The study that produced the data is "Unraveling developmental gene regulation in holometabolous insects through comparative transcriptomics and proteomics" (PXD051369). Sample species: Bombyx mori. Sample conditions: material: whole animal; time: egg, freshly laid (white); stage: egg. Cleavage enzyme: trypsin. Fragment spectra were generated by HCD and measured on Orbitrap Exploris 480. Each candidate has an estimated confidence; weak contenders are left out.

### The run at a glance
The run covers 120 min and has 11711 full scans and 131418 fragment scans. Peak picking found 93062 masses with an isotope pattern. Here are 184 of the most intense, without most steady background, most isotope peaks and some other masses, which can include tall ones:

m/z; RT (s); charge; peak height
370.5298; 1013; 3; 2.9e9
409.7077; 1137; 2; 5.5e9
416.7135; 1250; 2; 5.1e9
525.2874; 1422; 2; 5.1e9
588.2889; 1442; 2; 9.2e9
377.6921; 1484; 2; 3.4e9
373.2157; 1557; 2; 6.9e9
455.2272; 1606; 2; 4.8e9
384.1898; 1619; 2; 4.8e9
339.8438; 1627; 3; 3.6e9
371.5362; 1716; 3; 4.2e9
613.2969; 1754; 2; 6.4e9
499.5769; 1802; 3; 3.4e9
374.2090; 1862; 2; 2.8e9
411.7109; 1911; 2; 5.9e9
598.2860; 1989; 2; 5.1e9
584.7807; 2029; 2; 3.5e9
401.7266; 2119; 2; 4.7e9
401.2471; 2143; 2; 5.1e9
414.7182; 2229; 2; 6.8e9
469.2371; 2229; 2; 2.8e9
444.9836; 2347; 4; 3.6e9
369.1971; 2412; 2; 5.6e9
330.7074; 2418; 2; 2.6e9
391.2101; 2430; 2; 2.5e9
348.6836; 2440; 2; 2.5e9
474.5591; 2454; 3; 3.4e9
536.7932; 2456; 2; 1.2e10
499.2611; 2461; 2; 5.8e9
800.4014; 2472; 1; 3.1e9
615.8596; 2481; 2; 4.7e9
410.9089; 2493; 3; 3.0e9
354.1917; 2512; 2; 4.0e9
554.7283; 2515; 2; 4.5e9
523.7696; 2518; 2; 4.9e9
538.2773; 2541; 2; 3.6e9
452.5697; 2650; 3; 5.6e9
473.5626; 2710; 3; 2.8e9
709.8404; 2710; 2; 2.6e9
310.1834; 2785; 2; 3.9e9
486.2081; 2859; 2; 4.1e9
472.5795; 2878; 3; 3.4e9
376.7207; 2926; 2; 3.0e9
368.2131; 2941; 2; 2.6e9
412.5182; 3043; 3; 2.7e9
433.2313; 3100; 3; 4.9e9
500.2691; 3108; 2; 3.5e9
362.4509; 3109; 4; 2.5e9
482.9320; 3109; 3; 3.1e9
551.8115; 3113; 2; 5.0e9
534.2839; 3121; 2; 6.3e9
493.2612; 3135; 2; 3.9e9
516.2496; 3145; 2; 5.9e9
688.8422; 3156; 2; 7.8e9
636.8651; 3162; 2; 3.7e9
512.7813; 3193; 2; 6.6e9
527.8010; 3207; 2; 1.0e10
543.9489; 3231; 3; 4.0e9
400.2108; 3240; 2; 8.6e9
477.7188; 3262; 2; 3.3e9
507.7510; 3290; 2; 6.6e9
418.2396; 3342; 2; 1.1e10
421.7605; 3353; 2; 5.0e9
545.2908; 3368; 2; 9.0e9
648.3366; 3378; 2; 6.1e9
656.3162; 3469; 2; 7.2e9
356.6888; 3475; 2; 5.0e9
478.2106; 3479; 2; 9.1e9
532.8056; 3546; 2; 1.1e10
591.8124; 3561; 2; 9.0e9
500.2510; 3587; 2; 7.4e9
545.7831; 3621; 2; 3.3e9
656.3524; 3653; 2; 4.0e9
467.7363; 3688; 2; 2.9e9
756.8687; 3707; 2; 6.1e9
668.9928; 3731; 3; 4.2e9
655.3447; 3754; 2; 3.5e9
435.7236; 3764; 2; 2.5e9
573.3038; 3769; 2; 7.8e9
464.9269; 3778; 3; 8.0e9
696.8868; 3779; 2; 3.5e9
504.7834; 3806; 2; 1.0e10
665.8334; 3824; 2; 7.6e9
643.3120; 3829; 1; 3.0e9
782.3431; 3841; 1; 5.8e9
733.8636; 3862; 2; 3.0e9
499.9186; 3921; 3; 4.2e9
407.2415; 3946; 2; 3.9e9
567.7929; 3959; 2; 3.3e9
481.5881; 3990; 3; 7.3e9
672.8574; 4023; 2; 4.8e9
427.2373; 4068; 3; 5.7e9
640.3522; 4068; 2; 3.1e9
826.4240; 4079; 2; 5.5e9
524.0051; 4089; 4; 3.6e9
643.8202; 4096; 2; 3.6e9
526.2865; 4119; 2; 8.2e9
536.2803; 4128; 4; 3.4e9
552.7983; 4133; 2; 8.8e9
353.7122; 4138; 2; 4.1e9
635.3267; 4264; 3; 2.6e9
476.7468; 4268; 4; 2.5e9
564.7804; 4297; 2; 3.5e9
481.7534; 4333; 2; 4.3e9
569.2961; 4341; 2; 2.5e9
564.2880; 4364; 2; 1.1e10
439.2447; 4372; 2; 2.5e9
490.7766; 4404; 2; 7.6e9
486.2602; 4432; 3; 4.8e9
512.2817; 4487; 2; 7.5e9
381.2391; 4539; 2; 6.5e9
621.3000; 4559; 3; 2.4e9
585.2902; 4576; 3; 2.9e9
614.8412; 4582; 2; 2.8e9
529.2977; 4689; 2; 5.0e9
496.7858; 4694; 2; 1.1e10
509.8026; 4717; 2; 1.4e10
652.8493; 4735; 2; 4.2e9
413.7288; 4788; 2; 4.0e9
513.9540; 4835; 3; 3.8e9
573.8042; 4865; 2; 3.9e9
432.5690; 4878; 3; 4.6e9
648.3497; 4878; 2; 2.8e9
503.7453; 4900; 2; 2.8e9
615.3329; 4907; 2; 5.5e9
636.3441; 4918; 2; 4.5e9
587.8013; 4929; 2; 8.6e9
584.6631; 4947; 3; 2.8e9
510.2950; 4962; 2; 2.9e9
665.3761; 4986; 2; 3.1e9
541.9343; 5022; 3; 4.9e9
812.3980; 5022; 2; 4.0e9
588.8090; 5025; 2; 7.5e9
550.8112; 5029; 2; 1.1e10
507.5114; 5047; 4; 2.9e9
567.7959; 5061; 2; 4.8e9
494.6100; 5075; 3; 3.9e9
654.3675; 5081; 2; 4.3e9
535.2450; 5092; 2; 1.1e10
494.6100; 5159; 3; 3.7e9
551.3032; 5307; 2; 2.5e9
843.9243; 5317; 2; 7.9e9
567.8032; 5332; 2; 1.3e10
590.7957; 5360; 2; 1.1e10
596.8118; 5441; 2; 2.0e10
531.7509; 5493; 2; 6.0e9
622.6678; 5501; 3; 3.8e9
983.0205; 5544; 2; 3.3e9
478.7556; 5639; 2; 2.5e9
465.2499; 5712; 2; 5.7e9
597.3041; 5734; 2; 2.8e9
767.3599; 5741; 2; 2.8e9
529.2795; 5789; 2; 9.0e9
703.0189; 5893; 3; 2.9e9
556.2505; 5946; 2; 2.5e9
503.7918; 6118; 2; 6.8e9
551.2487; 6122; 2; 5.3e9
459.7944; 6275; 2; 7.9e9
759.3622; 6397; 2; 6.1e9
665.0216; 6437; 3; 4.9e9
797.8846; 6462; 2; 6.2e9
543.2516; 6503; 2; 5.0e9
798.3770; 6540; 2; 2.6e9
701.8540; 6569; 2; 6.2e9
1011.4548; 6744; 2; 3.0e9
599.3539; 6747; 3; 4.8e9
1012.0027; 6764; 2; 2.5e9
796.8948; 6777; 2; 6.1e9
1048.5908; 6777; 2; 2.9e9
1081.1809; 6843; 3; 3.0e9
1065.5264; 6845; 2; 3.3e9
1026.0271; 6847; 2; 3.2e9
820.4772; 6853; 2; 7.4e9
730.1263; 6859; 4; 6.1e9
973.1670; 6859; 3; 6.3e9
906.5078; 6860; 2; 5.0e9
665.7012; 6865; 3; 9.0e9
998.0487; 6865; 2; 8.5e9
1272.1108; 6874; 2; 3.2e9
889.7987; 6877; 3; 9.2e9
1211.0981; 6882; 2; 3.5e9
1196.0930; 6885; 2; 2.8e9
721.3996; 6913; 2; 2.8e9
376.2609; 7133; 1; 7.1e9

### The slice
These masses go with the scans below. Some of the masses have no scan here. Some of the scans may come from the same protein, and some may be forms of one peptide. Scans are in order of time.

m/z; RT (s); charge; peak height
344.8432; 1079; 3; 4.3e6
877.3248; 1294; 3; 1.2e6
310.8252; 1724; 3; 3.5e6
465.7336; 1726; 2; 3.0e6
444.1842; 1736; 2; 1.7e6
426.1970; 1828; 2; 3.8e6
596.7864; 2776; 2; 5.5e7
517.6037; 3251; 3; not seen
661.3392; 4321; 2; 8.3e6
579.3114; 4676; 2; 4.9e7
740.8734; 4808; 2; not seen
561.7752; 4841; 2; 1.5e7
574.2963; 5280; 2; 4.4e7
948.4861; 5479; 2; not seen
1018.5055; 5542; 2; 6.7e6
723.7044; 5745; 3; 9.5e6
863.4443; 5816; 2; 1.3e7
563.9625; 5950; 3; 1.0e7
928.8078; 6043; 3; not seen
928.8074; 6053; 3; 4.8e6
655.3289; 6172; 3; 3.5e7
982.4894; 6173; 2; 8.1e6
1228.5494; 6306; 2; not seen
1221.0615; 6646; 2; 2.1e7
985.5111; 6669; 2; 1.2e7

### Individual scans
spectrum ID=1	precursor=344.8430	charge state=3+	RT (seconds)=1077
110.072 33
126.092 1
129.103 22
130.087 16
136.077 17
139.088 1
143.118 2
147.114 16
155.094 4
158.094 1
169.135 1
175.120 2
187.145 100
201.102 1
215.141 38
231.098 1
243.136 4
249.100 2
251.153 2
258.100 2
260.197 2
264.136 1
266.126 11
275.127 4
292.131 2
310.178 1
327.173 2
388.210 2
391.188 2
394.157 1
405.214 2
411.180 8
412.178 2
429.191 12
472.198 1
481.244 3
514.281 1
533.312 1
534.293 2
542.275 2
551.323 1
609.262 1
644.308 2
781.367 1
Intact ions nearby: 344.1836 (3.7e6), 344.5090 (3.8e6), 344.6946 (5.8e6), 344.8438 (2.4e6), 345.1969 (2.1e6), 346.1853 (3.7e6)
Top hit: LHHYGNYK isolated at M+1 (confidence 0.99)
Fragment ions:
110.07,immonium H
129.10,y1-H2O
136.08,immonium Y
130.09,y1-NH3
147.11,y1
481.24,y4
644.31,y5
251.15,b2
391.19,y6²⁺
388.21,b3
781.37,y6
310.18,y2
472.20,int. HYGN

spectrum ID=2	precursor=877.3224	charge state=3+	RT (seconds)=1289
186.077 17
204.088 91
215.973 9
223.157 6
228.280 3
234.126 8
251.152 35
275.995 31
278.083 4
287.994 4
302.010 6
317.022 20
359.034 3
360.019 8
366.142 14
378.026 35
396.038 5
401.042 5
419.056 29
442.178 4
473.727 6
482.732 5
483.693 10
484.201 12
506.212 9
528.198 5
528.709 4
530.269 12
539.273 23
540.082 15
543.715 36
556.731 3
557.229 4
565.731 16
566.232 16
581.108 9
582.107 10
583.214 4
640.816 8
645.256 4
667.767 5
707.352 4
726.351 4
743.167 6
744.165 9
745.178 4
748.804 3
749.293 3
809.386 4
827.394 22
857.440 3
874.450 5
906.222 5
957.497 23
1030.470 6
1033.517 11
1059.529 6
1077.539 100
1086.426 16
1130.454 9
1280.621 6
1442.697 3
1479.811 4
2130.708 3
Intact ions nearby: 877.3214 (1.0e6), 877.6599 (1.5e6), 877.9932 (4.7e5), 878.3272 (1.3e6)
Top hit: no confident match

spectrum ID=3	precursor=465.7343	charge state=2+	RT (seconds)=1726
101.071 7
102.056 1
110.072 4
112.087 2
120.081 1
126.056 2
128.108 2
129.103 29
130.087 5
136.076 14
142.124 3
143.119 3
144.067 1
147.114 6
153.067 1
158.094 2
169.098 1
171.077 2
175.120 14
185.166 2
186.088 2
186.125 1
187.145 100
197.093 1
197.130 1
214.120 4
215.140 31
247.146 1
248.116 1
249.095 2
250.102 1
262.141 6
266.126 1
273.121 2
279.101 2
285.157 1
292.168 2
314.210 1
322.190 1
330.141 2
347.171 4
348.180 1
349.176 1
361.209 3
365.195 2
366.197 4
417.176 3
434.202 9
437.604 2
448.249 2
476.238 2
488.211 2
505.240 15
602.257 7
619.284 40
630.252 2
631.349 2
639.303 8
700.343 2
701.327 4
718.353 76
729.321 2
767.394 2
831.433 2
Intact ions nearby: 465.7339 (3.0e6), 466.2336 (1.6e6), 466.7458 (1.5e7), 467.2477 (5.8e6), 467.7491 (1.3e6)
Top hit: YKYDVDK (confidence 0.90)
Fragment ions:
129.10,y1-H2O
136.08,immonium Y
639.30,y5
262.14,y2
147.11,y1
130.09,y1-NH3
361.21,y3
767.39,y6
476.24,y4
292.17,b2

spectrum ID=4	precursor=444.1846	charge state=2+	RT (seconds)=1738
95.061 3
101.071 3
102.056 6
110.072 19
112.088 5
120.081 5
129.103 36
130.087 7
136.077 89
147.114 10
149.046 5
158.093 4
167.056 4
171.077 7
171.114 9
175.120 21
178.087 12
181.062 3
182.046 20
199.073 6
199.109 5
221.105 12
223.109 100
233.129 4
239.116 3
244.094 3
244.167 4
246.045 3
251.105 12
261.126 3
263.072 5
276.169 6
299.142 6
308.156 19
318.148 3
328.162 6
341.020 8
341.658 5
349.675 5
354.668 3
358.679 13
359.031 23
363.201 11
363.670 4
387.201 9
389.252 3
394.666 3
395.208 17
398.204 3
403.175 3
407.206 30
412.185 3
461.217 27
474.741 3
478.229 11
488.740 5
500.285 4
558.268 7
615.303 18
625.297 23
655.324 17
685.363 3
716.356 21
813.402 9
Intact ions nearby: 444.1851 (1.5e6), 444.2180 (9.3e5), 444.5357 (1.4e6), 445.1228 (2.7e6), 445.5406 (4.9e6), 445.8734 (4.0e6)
Top hit: DM(+15.99)FDSTR (confidence 0.90)
Fragment ions:
625.30,y5
175.12,y1
363.20,y3
478.23,y4
199.07,b2-CH4SO
276.17,y2
263.07,b2
120.08,immonium F
112.09,immonium R-NH3
158.09,y1-NH3
412.19,parent-CH4SO²⁺

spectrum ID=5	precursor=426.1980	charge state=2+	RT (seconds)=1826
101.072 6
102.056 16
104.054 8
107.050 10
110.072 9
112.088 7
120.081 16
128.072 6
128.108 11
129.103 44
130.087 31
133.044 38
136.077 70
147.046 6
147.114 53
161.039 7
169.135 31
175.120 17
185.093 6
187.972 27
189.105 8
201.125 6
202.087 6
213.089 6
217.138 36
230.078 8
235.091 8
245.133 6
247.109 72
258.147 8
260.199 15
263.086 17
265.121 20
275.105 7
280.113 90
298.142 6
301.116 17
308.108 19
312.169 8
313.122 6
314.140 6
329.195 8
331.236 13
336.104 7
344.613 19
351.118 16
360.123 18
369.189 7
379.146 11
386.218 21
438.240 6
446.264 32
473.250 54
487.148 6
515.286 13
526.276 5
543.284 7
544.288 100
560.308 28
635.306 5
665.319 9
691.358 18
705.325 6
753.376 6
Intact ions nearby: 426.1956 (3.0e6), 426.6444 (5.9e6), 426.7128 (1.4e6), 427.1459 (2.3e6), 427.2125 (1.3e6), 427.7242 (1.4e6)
Top hit: C(+57.02)FASGPGR (confidence 0.99)
Fragment ions:
544.29,y6
280.11,a2
473.25,y5
133.04,a1
386.22,y4
308.11,b2
691.36,y7
175.12,y1
120.08,immonium F
379.15,b3
329.20,y3
312.17,y3-NH3
369.19,y4-NH3
112.09,immonium R-NH3
526.28,y6-H2O

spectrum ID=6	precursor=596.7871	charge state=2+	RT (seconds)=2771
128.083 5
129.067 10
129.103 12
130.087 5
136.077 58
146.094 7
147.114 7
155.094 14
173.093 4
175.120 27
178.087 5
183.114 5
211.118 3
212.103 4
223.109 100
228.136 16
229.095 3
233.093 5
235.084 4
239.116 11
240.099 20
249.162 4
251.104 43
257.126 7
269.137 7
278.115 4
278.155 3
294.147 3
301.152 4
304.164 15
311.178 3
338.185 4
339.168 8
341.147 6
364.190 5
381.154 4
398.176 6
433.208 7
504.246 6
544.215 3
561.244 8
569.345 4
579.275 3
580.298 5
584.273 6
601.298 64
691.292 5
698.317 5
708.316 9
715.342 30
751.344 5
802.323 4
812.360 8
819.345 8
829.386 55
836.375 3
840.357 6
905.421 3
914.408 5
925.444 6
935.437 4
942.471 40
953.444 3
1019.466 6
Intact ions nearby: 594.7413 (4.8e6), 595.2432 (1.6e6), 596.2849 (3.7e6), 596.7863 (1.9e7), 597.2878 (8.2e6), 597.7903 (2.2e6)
Top hit: SYLNNPAEER (confidence 0.99)
Fragment ions:
223.11,a2
601.30,y5
136.08,immonium Y
829.39,y7
251.10,b2
942.47,y8
715.34,y6
175.12,y1
228.14,int. LN
304.16,y2
812.36,y7-NH3
433.21,y3
584.27,y5-NH3
925.44,y8-NH3
504.25,y4
698.32,y6-NH3
233.09,b2-H2O
364.19,b3
212.10,int. NP
301.15,y5²⁺
229.10,int. NN

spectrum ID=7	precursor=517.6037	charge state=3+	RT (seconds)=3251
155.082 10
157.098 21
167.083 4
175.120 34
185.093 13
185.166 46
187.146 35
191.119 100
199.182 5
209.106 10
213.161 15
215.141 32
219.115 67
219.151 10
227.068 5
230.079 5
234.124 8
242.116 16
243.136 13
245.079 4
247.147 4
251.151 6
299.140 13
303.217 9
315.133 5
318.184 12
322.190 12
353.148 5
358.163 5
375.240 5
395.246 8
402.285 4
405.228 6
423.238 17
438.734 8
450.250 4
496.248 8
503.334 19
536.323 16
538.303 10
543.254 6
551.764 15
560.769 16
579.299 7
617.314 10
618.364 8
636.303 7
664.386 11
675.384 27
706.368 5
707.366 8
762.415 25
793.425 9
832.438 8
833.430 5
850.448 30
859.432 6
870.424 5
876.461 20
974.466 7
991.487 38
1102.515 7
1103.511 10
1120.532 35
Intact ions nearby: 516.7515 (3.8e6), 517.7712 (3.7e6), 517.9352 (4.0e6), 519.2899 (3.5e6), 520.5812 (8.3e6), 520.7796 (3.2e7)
Top hit: AFVIEDNSGDTVKR (confidence 0.99)
Fragment ions:
191.12,a2
219.12,b2
185.17,int. VI-CO
991.49,y9
1120.53,y10
175.12,y1
215.14,int. IE-CO
675.38,y6
762.42,y7
876.46,y8
503.33,y4
560.77,y10²⁺
213.16,int. VI
551.76,y10-H2O²⁺
243.14,int. IE
318.18,b3
1103.51,y10-NH3
219.15,int. FV-CO
617.31,y11²⁺
303.22,y2
496.25,y9²⁺
438.73,y8²⁺
618.36,y5
974.47,y9-NH3
1102.52,y10-H2O
859.43,y8-NH3
230.08,int. DN
227.07,int. ED-H2O
358.16,int. IED
402.29,y3
245.08,int. ED
247.15,int. FV

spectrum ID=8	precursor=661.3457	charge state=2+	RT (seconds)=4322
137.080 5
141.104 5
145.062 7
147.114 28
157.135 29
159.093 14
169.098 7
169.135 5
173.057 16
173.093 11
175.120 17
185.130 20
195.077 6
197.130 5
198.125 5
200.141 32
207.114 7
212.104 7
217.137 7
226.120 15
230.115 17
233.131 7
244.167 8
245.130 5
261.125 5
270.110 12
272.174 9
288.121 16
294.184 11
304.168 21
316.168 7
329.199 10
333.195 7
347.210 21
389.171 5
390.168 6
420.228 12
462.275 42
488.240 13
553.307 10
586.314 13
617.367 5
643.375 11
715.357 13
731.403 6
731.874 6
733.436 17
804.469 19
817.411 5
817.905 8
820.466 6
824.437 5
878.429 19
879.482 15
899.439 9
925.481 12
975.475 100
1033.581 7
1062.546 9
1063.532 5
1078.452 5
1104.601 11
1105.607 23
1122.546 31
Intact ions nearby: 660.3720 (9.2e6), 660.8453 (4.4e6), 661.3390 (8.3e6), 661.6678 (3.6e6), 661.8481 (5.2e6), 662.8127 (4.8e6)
Top hit: AKFPYEWQPR (confidence 0.90)
Fragment ions:
975.48,y7
200.14,b2
1122.55,y8
347.21,b3
304.17,b5²⁺
878.43,y6
175.12,y1
159.09,immonium W
715.36,y5
586.31,y4
488.24,y7²⁺
329.20,b3-H2O
272.17,y2
390.17,int. PYE

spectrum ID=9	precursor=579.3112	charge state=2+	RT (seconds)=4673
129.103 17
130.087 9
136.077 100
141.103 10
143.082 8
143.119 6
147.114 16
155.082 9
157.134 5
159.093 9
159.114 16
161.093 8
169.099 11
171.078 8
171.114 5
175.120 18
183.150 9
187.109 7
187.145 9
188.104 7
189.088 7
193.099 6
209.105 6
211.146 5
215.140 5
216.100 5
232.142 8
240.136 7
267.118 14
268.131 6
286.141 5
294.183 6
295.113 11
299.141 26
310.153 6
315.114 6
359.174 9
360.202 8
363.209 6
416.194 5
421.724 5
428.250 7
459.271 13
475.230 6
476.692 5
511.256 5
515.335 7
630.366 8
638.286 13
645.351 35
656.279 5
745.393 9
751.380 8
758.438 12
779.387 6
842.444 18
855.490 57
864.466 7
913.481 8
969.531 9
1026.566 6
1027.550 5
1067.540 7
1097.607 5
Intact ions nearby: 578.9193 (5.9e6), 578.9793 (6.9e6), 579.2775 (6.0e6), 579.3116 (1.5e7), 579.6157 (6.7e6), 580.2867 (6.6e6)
Top hit: TSNPLWNAVR (confidence 0.99)
Fragment ions:
855.49,y7
645.35,y5
175.12,y1
459.27,y4
758.44,y6
159.09,immonium W
969.53,y8
161.09,a2
171.08,b2-H2O
189.09,b2
428.25,y7²⁺
Probable second peptide in the scan: NTLTAHALAPDDNILR, 3+, precursor 578.98. Ions: b2 216.10, y4 515.34, y5 630.37, y6 745.39, y7 842.44, y8 913.48, y9 1026.57, y10 1097.61

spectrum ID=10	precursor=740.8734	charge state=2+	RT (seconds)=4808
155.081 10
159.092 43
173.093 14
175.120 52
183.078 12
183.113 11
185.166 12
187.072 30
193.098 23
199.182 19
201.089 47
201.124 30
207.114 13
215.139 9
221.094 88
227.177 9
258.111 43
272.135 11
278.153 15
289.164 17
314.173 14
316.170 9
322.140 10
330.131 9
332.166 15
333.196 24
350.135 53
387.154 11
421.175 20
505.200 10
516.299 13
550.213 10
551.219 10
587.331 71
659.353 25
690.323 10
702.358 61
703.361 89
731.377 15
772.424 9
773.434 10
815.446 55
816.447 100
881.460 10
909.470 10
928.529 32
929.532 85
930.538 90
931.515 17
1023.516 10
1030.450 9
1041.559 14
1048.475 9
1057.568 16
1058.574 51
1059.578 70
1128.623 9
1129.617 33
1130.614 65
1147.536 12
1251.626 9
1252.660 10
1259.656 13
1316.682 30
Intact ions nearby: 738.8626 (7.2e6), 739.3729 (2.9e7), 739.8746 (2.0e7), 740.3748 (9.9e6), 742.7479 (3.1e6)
Top hit: YGEAELLDANINR isolated at M+3 (confidence 0.99)
Fragment ions:
816.45,y7 iso1
930.54,y8 iso2
703.36,y6 iso1
221.09,b2
929.53,y8 iso1
587.33,y5
1059.58,y9 iso2
702.36,y6
815.45,y7
350.14,b3
175.12,y1
1058.57,y9 iso1
258.11,int. GEA
928.53,y8
193.10,a2
421.18,b4
289.16,y2
1057.57,y9
314.17,int. AEL
272.14,y2-NH3
387.15,int. GEAE
551.22,b5 iso1
322.14,a3
550.21,b5
330.13,int. EAE

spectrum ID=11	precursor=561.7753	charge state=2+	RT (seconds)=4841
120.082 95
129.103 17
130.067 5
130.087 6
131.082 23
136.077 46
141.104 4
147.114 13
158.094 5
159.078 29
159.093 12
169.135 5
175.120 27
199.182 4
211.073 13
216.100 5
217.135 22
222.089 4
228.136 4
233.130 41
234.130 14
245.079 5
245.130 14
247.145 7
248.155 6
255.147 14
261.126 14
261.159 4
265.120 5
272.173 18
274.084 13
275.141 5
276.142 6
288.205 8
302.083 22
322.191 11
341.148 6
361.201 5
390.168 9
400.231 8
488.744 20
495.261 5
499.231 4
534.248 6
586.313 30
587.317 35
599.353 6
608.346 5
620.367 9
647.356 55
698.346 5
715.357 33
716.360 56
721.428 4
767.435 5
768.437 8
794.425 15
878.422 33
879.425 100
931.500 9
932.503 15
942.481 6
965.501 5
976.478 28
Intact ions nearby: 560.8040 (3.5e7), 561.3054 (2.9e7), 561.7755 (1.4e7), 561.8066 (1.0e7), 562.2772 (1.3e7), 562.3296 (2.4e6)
Against scan 8, this peptide measures about 199.14 Da lighter. The peaks in common include that scan's y1, y2, y4, y5 and y6.
Top hit: FPYEWQPR (confidence 0.99)
Fragment ions:
120.08,immonium F
136.08,immonium Y
715.36,y5
878.42,y6
586.31,y4
175.12,y1
217.14,a2
272.17,y2
255.15,y2-NH3
245.13,b2
159.09,immonium W
390.17,int. PYE
400.23,y3
158.09,y1-NH3
Probable second peptide in the scan: SADELLNFSK, 2+, precursor 562.29. Ions: y1 147.11, b2 159.08, y4 495.26, y5 608.35, y6 721.43, y8 965.50

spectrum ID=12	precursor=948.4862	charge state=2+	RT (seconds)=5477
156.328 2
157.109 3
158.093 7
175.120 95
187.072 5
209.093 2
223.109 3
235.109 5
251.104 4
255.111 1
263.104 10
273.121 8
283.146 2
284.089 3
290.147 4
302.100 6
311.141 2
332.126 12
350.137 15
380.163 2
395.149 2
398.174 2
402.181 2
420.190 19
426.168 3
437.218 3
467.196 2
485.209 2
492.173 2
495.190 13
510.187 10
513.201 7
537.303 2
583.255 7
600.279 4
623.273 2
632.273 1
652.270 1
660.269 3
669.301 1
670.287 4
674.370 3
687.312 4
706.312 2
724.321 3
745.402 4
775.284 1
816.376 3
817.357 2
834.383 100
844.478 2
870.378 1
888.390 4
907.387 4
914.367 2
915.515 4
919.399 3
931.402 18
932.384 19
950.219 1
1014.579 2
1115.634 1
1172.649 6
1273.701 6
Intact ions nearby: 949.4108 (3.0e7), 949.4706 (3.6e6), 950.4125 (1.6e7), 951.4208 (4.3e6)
Top hit: (-17.03)-QPGEDITGTVAVAHQYVK (confidence 0.90)
Fragment ions:
510.19,b5
1172.65,y11
1273.70,y12
915.52,y8
745.40,y6
724.32,b7
674.37,y5
492.17,b5-H2O
1014.58,y9
623.27,b6
209.09,b2
844.48,y7
706.31,b7-H2O
537.30,y4
1115.63,y10

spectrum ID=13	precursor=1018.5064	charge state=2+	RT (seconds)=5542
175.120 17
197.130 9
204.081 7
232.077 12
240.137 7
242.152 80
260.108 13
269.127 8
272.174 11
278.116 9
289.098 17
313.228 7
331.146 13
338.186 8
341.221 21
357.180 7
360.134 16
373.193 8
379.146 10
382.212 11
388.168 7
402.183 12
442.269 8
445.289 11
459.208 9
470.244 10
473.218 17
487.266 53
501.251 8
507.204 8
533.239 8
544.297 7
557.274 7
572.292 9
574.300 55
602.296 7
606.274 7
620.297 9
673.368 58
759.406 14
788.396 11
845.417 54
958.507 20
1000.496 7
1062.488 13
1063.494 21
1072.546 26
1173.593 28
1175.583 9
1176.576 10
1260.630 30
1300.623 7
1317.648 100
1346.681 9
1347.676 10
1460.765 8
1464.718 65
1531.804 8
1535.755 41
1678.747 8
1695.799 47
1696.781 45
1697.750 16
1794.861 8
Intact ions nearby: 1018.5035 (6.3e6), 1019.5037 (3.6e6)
Top hit: GAIVC(+57.02)AFGSTNLGDVSPNTR (confidence 0.99)
Fragment ions:
1317.65,y13
242.15,b3
1464.72,y14
673.37,y6
574.30,y5
845.42,y8
487.27,y4
1695.80,y16
1535.76,y15
1260.63,y12
1173.59,y11
1072.55,y10
341.22,b4
958.51,y9
175.12,y1
260.11,int. VC(+57.02)
331.15,int. VC(+57.02)A
232.08,int. C(+57.02)A
788.40,y7
470.24,y4-NH3
379.15,int. C(+57.02)AF
572.29,b6
1678.75,y16-NH3
1794.86,y17
501.25,b5
373.19,int. IVC(+57.02)
313.23,a4
204.08,int. C(+57.02)A-CO
557.27,y5-NH3
1300.62,y13-NH3
544.30,a6

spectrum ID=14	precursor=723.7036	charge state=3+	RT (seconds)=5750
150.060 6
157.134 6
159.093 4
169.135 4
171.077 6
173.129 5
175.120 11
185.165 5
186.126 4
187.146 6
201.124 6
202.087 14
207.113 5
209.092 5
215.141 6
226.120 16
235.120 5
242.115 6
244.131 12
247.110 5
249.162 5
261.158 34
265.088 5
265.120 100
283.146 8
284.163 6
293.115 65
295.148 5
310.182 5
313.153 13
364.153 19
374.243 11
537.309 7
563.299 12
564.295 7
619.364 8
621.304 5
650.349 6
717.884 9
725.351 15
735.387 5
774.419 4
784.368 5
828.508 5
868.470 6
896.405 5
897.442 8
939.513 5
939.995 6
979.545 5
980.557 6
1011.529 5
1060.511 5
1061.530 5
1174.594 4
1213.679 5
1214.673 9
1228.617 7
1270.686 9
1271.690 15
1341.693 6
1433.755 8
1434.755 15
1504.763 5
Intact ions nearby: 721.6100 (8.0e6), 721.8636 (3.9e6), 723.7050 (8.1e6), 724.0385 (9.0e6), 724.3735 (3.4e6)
Top hit: YEAASTIYGPHTLDIYLNK (confidence 0.99)
Fragment ions:
265.12,a2
293.12,b2
261.16,y2
364.15,b3
1271.69,y11 iso1
244.13,y2-NH3
374.24,y3
1270.69,y11
1433.76,y12
537.31,y4
187.15,int. TI-CO
215.14,int. TI
979.55,y8
235.12,int. PH

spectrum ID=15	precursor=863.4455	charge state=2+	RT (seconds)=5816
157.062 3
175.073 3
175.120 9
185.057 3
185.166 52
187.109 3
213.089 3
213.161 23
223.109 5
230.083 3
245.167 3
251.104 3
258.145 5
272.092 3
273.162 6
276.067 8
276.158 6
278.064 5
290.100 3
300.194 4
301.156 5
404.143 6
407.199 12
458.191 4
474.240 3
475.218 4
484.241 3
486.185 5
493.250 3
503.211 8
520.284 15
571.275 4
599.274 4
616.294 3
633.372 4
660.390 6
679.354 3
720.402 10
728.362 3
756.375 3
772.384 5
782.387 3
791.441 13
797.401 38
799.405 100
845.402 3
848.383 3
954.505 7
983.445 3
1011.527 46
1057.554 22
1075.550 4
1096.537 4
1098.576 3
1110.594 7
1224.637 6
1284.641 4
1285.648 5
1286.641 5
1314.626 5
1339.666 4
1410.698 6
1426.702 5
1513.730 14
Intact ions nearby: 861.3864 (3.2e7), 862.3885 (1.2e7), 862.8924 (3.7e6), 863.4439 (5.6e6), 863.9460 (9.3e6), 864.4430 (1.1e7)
Top hit: LVSSDNVGYASLLMEK (confidence 0.99)
Fragment ions:
185.17,a2
1011.53,y9
213.16,b2
520.28,y4
1513.73,y14
791.44,y7
407.20,y3
720.40,y6
1110.59,y10
954.51,y8
404.14,int. SSDN
276.16,y2
1224.64,y11
772.38,b8
1426.70,y13
258.15,y2-H2O
633.37,y5
599.27,b6-NH3
1339.67,y12
300.19,b3
616.29,b6
187.11,int. VS
175.07,int. SS
157.06,int. SS-H2O
484.24,b5-H2O
290.10,int. SSD
272.09,int. SSD-H2O

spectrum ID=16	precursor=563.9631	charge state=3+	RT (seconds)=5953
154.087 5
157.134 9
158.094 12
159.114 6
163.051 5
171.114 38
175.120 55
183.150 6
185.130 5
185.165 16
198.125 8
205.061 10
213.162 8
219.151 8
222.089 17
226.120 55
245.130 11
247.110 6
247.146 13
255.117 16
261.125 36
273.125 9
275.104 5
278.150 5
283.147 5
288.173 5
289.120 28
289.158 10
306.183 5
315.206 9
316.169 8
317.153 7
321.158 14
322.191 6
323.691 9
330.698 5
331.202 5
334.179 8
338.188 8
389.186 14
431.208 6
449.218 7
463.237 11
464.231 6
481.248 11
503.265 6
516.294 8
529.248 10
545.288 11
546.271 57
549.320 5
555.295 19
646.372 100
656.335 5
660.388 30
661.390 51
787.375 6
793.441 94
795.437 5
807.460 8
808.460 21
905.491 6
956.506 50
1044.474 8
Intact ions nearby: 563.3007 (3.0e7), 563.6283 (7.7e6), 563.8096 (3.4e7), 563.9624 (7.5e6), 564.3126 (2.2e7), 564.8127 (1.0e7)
Top hit: LVFVSVDAAMMGHGVR isolated at M+1 (confidence 0.45)
Fragment ions:
175.12,y1
185.17,a2
158.09,y1-NH3
213.16,b2
1044.47,y10
787.38,y7
656.34,y6

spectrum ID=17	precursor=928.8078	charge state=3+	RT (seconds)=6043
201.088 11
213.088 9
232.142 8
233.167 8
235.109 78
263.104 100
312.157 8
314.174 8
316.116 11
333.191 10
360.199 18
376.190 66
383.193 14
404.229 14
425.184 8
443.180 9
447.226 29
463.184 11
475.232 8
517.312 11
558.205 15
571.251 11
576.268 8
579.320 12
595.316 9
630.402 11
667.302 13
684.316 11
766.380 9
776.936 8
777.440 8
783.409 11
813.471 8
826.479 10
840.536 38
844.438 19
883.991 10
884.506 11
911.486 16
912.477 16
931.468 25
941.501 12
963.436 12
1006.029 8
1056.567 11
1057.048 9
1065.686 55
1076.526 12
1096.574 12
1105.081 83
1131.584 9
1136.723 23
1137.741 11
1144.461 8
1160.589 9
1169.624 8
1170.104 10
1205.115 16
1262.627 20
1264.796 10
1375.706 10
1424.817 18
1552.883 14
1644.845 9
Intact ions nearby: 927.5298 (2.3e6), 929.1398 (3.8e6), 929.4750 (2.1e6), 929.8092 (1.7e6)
Top hit: DFIAEPTEDDVQC(+57.02)QAPKPILLATGR (confidence 0.99)
Fragment ions:
263.10,b2
1105.08,y20²⁺
235.11,a2
376.19,b3
1065.69,y10
840.54,y8
447.23,b4
1136.72,y11
1424.82,y13
1205.12,y22²⁺
558.21,int. PTEDD
404.23,y4
1552.88,y14
1096.57,y20-NH3²⁺
941.50,y17²⁺
1056.57,y19²⁺
630.40,y6
517.31,y5
201.09,int. AE
883.99,y16²⁺
826.48,y15²⁺
1264.80,y12
333.19,y3
1160.59,y21-H2O²⁺
443.18,int. PTED
314.17,int. IAE
777.44,y14²⁺ iso1
776.94,y14²⁺
1006.03,y18²⁺
576.27,b5
232.14,y2

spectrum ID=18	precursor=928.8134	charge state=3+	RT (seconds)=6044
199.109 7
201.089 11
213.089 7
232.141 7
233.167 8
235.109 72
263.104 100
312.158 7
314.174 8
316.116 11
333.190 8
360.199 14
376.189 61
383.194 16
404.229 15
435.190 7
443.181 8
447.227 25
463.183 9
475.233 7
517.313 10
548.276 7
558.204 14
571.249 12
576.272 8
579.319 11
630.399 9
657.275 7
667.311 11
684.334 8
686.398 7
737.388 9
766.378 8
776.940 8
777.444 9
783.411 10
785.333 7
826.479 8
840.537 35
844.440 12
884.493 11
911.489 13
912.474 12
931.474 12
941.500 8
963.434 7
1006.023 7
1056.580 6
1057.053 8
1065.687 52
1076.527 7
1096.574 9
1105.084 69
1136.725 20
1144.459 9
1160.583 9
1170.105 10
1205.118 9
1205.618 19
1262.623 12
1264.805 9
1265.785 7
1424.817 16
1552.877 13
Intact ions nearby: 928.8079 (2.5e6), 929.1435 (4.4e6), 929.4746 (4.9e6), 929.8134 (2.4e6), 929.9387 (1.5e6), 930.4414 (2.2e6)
The same precursor as scan 17 and at about the same time. Shared peaks include scan 17's y13, y14, y14²⁺, y15²⁺, y17²⁺, y18²⁺, y20²⁺ and y22²⁺.
Top hit: DFIAEPTEDDVQC(+57.02)QAPKPILLATGR (confidence 0.90)
Fragment ions:
263.10,b2
235.11,a2
1105.08,y20²⁺
376.19,b3
1065.69,y10
840.54,y8
447.23,b4
1136.73,y11
1205.62,y22²⁺ iso1
1424.82,y13
404.23,y4
1552.88,y14
201.09,int. AE
517.31,y5
630.40,y6
777.44,y14²⁺ iso1
1160.58,y21-H2O²⁺
1096.57,y20-NH3²⁺
1205.12,y22²⁺
826.48,y15²⁺
333.19,y3
314.17,int. IAE
941.50,y17²⁺
443.18,int. PTED
776.94,y14²⁺
576.27,b5
199.11,int. PT
548.28,a5
657.28,int. PTEDDV
232.14,y2
1006.02,y18²⁺

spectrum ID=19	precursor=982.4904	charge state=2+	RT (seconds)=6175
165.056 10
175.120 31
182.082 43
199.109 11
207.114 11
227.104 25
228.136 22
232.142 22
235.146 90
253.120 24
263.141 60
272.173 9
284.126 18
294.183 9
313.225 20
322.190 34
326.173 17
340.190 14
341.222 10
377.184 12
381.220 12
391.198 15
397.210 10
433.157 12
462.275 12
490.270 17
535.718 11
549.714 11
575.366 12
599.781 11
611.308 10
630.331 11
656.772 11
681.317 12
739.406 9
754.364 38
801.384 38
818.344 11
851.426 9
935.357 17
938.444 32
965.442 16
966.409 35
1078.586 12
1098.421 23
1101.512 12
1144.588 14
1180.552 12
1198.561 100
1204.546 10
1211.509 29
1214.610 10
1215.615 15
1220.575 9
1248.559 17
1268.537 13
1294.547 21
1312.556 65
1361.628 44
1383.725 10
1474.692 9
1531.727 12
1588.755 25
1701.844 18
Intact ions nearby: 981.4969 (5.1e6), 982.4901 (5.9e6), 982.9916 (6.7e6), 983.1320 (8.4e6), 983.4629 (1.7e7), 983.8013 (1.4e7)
Top hit: YVLGGIYPYHGFTDSFK (confidence 0.99)
Fragment ions:
1198.56,y10
235.15,a2
263.14,b2
1361.63,y11
801.38,y7
938.44,y8
1588.76,y14
228.14,int. LGG
1701.84,y15
490.27,b5
391.20,int. GGIY
681.32,y11²⁺
462.28,a5
1101.51,y9
381.22,y3
1180.55,y10-H2O
1531.73,y13
599.78,y10²⁺
341.22,int. LGGI
851.43,y15²⁺
294.18,y2

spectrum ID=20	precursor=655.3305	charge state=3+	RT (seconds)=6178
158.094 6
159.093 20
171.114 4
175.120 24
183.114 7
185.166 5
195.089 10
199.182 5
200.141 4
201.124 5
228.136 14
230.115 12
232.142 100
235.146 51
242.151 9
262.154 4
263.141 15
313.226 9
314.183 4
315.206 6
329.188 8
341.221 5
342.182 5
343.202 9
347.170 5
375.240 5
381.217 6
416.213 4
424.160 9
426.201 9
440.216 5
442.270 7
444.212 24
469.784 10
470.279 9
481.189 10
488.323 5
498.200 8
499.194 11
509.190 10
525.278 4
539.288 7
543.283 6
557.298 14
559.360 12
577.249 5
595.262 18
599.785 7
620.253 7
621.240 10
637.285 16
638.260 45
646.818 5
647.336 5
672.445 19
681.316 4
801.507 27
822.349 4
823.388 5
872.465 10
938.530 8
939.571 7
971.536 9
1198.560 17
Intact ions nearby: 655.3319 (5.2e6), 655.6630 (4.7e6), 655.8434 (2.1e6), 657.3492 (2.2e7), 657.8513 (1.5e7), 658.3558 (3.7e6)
The same neutral mass as scan 19, in a different charge state and at about the same time. Shared peaks include that scan's b2, y3, y10, y10²⁺ and y11²⁺.
Top hit: YVLGGIYPYHGFTDSFK (confidence 0.90)
Fragment ions:
235.15,a2
1198.56,y10
263.14,b2
599.79,y10²⁺
381.22,y3
681.32,y11²⁺

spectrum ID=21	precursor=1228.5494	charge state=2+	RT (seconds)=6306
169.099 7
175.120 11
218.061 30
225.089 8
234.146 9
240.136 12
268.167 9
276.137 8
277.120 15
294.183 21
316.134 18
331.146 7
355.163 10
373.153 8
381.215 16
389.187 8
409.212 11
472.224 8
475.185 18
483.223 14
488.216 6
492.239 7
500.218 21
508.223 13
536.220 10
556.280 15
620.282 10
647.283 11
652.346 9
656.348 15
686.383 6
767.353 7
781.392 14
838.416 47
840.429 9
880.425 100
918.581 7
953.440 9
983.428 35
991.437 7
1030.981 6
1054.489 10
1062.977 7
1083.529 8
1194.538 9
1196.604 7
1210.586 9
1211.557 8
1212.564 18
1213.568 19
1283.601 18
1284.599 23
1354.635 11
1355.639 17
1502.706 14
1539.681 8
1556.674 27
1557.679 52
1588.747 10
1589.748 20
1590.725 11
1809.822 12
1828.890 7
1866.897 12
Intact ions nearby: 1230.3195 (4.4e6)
Top hit: GC(+57.02)LPAM(+15.99)GYSFAAGTTDGPGAFDFK isolated at M+2 (confidence 0.95)
Fragment ions:
838.42,y8
218.06,b2
1284.60,y13 iso1
294.18,y2
1589.75,y16 iso1
1213.57,y12 iso1
1283.60,y13
1212.56,y12
316.13,int. PAM(+15.99)
1355.64,y14 iso1
556.28,y4
781.39,y7
1354.64,y14
409.21,y3
1588.75,y16
1054.49,y10
536.22,int. PAM(+15.99)GY
953.44,y9
1194.54,y12-H2O
276.14,int. GAF
331.15,b3
488.22,int. PGAFD

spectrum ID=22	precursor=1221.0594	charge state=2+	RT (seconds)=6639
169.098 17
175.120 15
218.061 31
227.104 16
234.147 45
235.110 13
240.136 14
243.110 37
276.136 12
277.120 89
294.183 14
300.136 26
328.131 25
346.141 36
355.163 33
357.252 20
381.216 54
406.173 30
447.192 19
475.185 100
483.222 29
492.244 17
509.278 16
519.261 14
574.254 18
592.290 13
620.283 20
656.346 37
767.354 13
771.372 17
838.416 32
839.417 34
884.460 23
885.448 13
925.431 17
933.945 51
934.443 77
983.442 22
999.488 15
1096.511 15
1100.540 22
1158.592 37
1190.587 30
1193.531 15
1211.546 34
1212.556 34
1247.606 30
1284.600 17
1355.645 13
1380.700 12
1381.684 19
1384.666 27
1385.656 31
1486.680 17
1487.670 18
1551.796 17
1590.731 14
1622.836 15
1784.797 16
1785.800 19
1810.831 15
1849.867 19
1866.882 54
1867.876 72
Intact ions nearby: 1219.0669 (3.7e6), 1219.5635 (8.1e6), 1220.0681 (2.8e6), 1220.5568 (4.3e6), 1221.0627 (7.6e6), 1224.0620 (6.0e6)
Top hit: GC(+57.02)LPAMGYSFAAGTTDGPGAFDFK isolated at M+3 (confidence 0.35); or DNEGRDQELVREM(+15.99)C(+57.02)LNQYR (confidence 0.20)
The evidence is split between these peptides.
Fragment ions (best match):
839.42,y8 iso1
1212.56,y12
838.42,y8
218.06,b2
294.18,y2

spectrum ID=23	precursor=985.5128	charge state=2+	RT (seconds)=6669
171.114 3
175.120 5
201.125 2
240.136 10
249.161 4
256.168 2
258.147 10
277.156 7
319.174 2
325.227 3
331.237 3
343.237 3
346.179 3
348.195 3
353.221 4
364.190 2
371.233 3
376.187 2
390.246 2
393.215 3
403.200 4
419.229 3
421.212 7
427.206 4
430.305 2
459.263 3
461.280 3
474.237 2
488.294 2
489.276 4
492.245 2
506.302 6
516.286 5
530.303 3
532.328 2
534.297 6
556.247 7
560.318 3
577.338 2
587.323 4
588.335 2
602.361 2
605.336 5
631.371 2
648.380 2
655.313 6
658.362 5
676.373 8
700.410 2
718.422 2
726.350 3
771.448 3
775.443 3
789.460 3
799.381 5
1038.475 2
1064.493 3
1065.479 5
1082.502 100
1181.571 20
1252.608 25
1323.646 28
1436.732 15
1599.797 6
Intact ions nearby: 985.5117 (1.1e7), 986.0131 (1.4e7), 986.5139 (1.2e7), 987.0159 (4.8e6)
Top hit: IGSLYLAAVPGEFTTMSGR (confidence 0.99)
Fragment ions:
1082.50,y10
1323.65,y13
1252.61,y12
1181.57,y11
1436.73,y14
258.15,b3
240.14,b3-H2O
277.16,int. LY
421.21,int. GSLY
1599.80,y15
534.30,b5
506.30,a5
1065.48,y10-NH3
516.29,b5-H2O
175.12,y1
799.38,y7
249.16,int. LY-CO
353.22,b4-H2O
343.24,a4
348.20,int. YLA
789.46,b8
346.18,int. SLY-H2O
171.11,b2
1064.49,y10-H2O
419.23,int. YLAA
461.28,int. LYLA
771.45,b8-H2O
371.23,b4
718.42,b7
319.17,y3
364.19,int. SLY
700.41,b7-H2O
201.13,int. SL
256.17,int. LAA

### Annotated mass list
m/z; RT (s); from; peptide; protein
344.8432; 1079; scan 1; LHHYGNYK isolated at M+1; Neutral ceramidase (A0A8R2HNY3)
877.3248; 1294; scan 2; not assigned; -
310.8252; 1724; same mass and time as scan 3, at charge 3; YKYDVDK; Neutral ceramidase (A0A8R2HNY3)
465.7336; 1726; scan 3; YKYDVDK; Neutral ceramidase (A0A8R2HNY3)
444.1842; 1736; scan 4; DM(+15.99)FDSTR; Neutral ceramidase (A0A8R2HNY3)
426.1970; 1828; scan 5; C(+57.02)FASGPGR; Neutral ceramidase (A0A8R2HNY3)
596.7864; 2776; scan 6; SYLNNPAEER; Neutral ceramidase (A0A8R2HNY3)
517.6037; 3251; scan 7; AFVIEDNSGDTVKR; Neutral ceramidase (A0A8R2HNY3)
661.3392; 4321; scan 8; AKFPYEWQPR; Neutral ceramidase (A0A8R2HNY3)
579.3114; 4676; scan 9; TSNPLWNAVR; Neutral ceramidase (A0A8R2HNY3)
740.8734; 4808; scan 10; YGEAELLDANINR isolated at M+3; Neutral ceramidase (A0A8R2HNY3)
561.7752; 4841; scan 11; FPYEWQPR; Neutral ceramidase (A0A8R2HNY3)
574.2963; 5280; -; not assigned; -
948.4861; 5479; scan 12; (-17.03)-QPGEDITGTVAVAHQYVK; Neutral ceramidase (A0A8R2HNY3)
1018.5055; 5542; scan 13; GAIVC(+57.02)AFGSTNLGDVSPNTR; Neutral ceramidase (A0A8R2HNY3)
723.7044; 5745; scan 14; YEAASTIYGPHTLDIYLNK; Neutral ceramidase (A0A8R2HNY3)
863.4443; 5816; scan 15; LVSSDNVGYASLLMEK; Neutral ceramidase (A0A8R2HNY3)
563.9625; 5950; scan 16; LVFVSVDAAMMGHGVR isolated at M+1 (only a guess); Neutral ceramidase (A0A8R2HNY3), if the peptide is right
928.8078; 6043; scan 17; DFIAEPTEDDVQC(+57.02)QAPKPILLATGR; Neutral ceramidase (A0A8R2HNY3)
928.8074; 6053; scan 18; DFIAEPTEDDVQC(+57.02)QAPKPILLATGR; Neutral ceramidase (A0A8R2HNY3)
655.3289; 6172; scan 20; YVLGGIYPYHGFTDSFK; Neutral ceramidase (A0A8R2HNY3)
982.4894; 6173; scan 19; YVLGGIYPYHGFTDSFK; Neutral ceramidase (A0A8R2HNY3)
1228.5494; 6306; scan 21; GC(+57.02)LPAM(+15.99)GYSFAAGTTDGPGAFDFK isolated at M+2; Neutral ceramidase (A0A8R2HNY3)
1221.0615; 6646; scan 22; GC(+57.02)LPAMGYSFAAGTTDGPGAFDFK isolated at M+3 (only a guess); Neutral ceramidase (A0A8R2HNY3), if the peptide is right
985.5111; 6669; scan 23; IGSLYLAAVPGEFTTMSGR; Neutral ceramidase (A0A8R2HNY3)

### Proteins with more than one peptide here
- Scans 1, 3, 4, 5, 6, 7, 8, 9, 10, 11, 12, 13, 14, 15, 17, 18, 19, 20, 21 and 23: 18 peptides of Neutral ceramidase (A0A8R2HNY3). These scans cover residues 61-74, 167-179, 183-192, 195-201, 235-250, 262-281, 305-319, 335-352, 376-399, 404-448, 457-475, 515-533 and 672-696 of its 698 residues. Scans 16 and 22 may belong here too.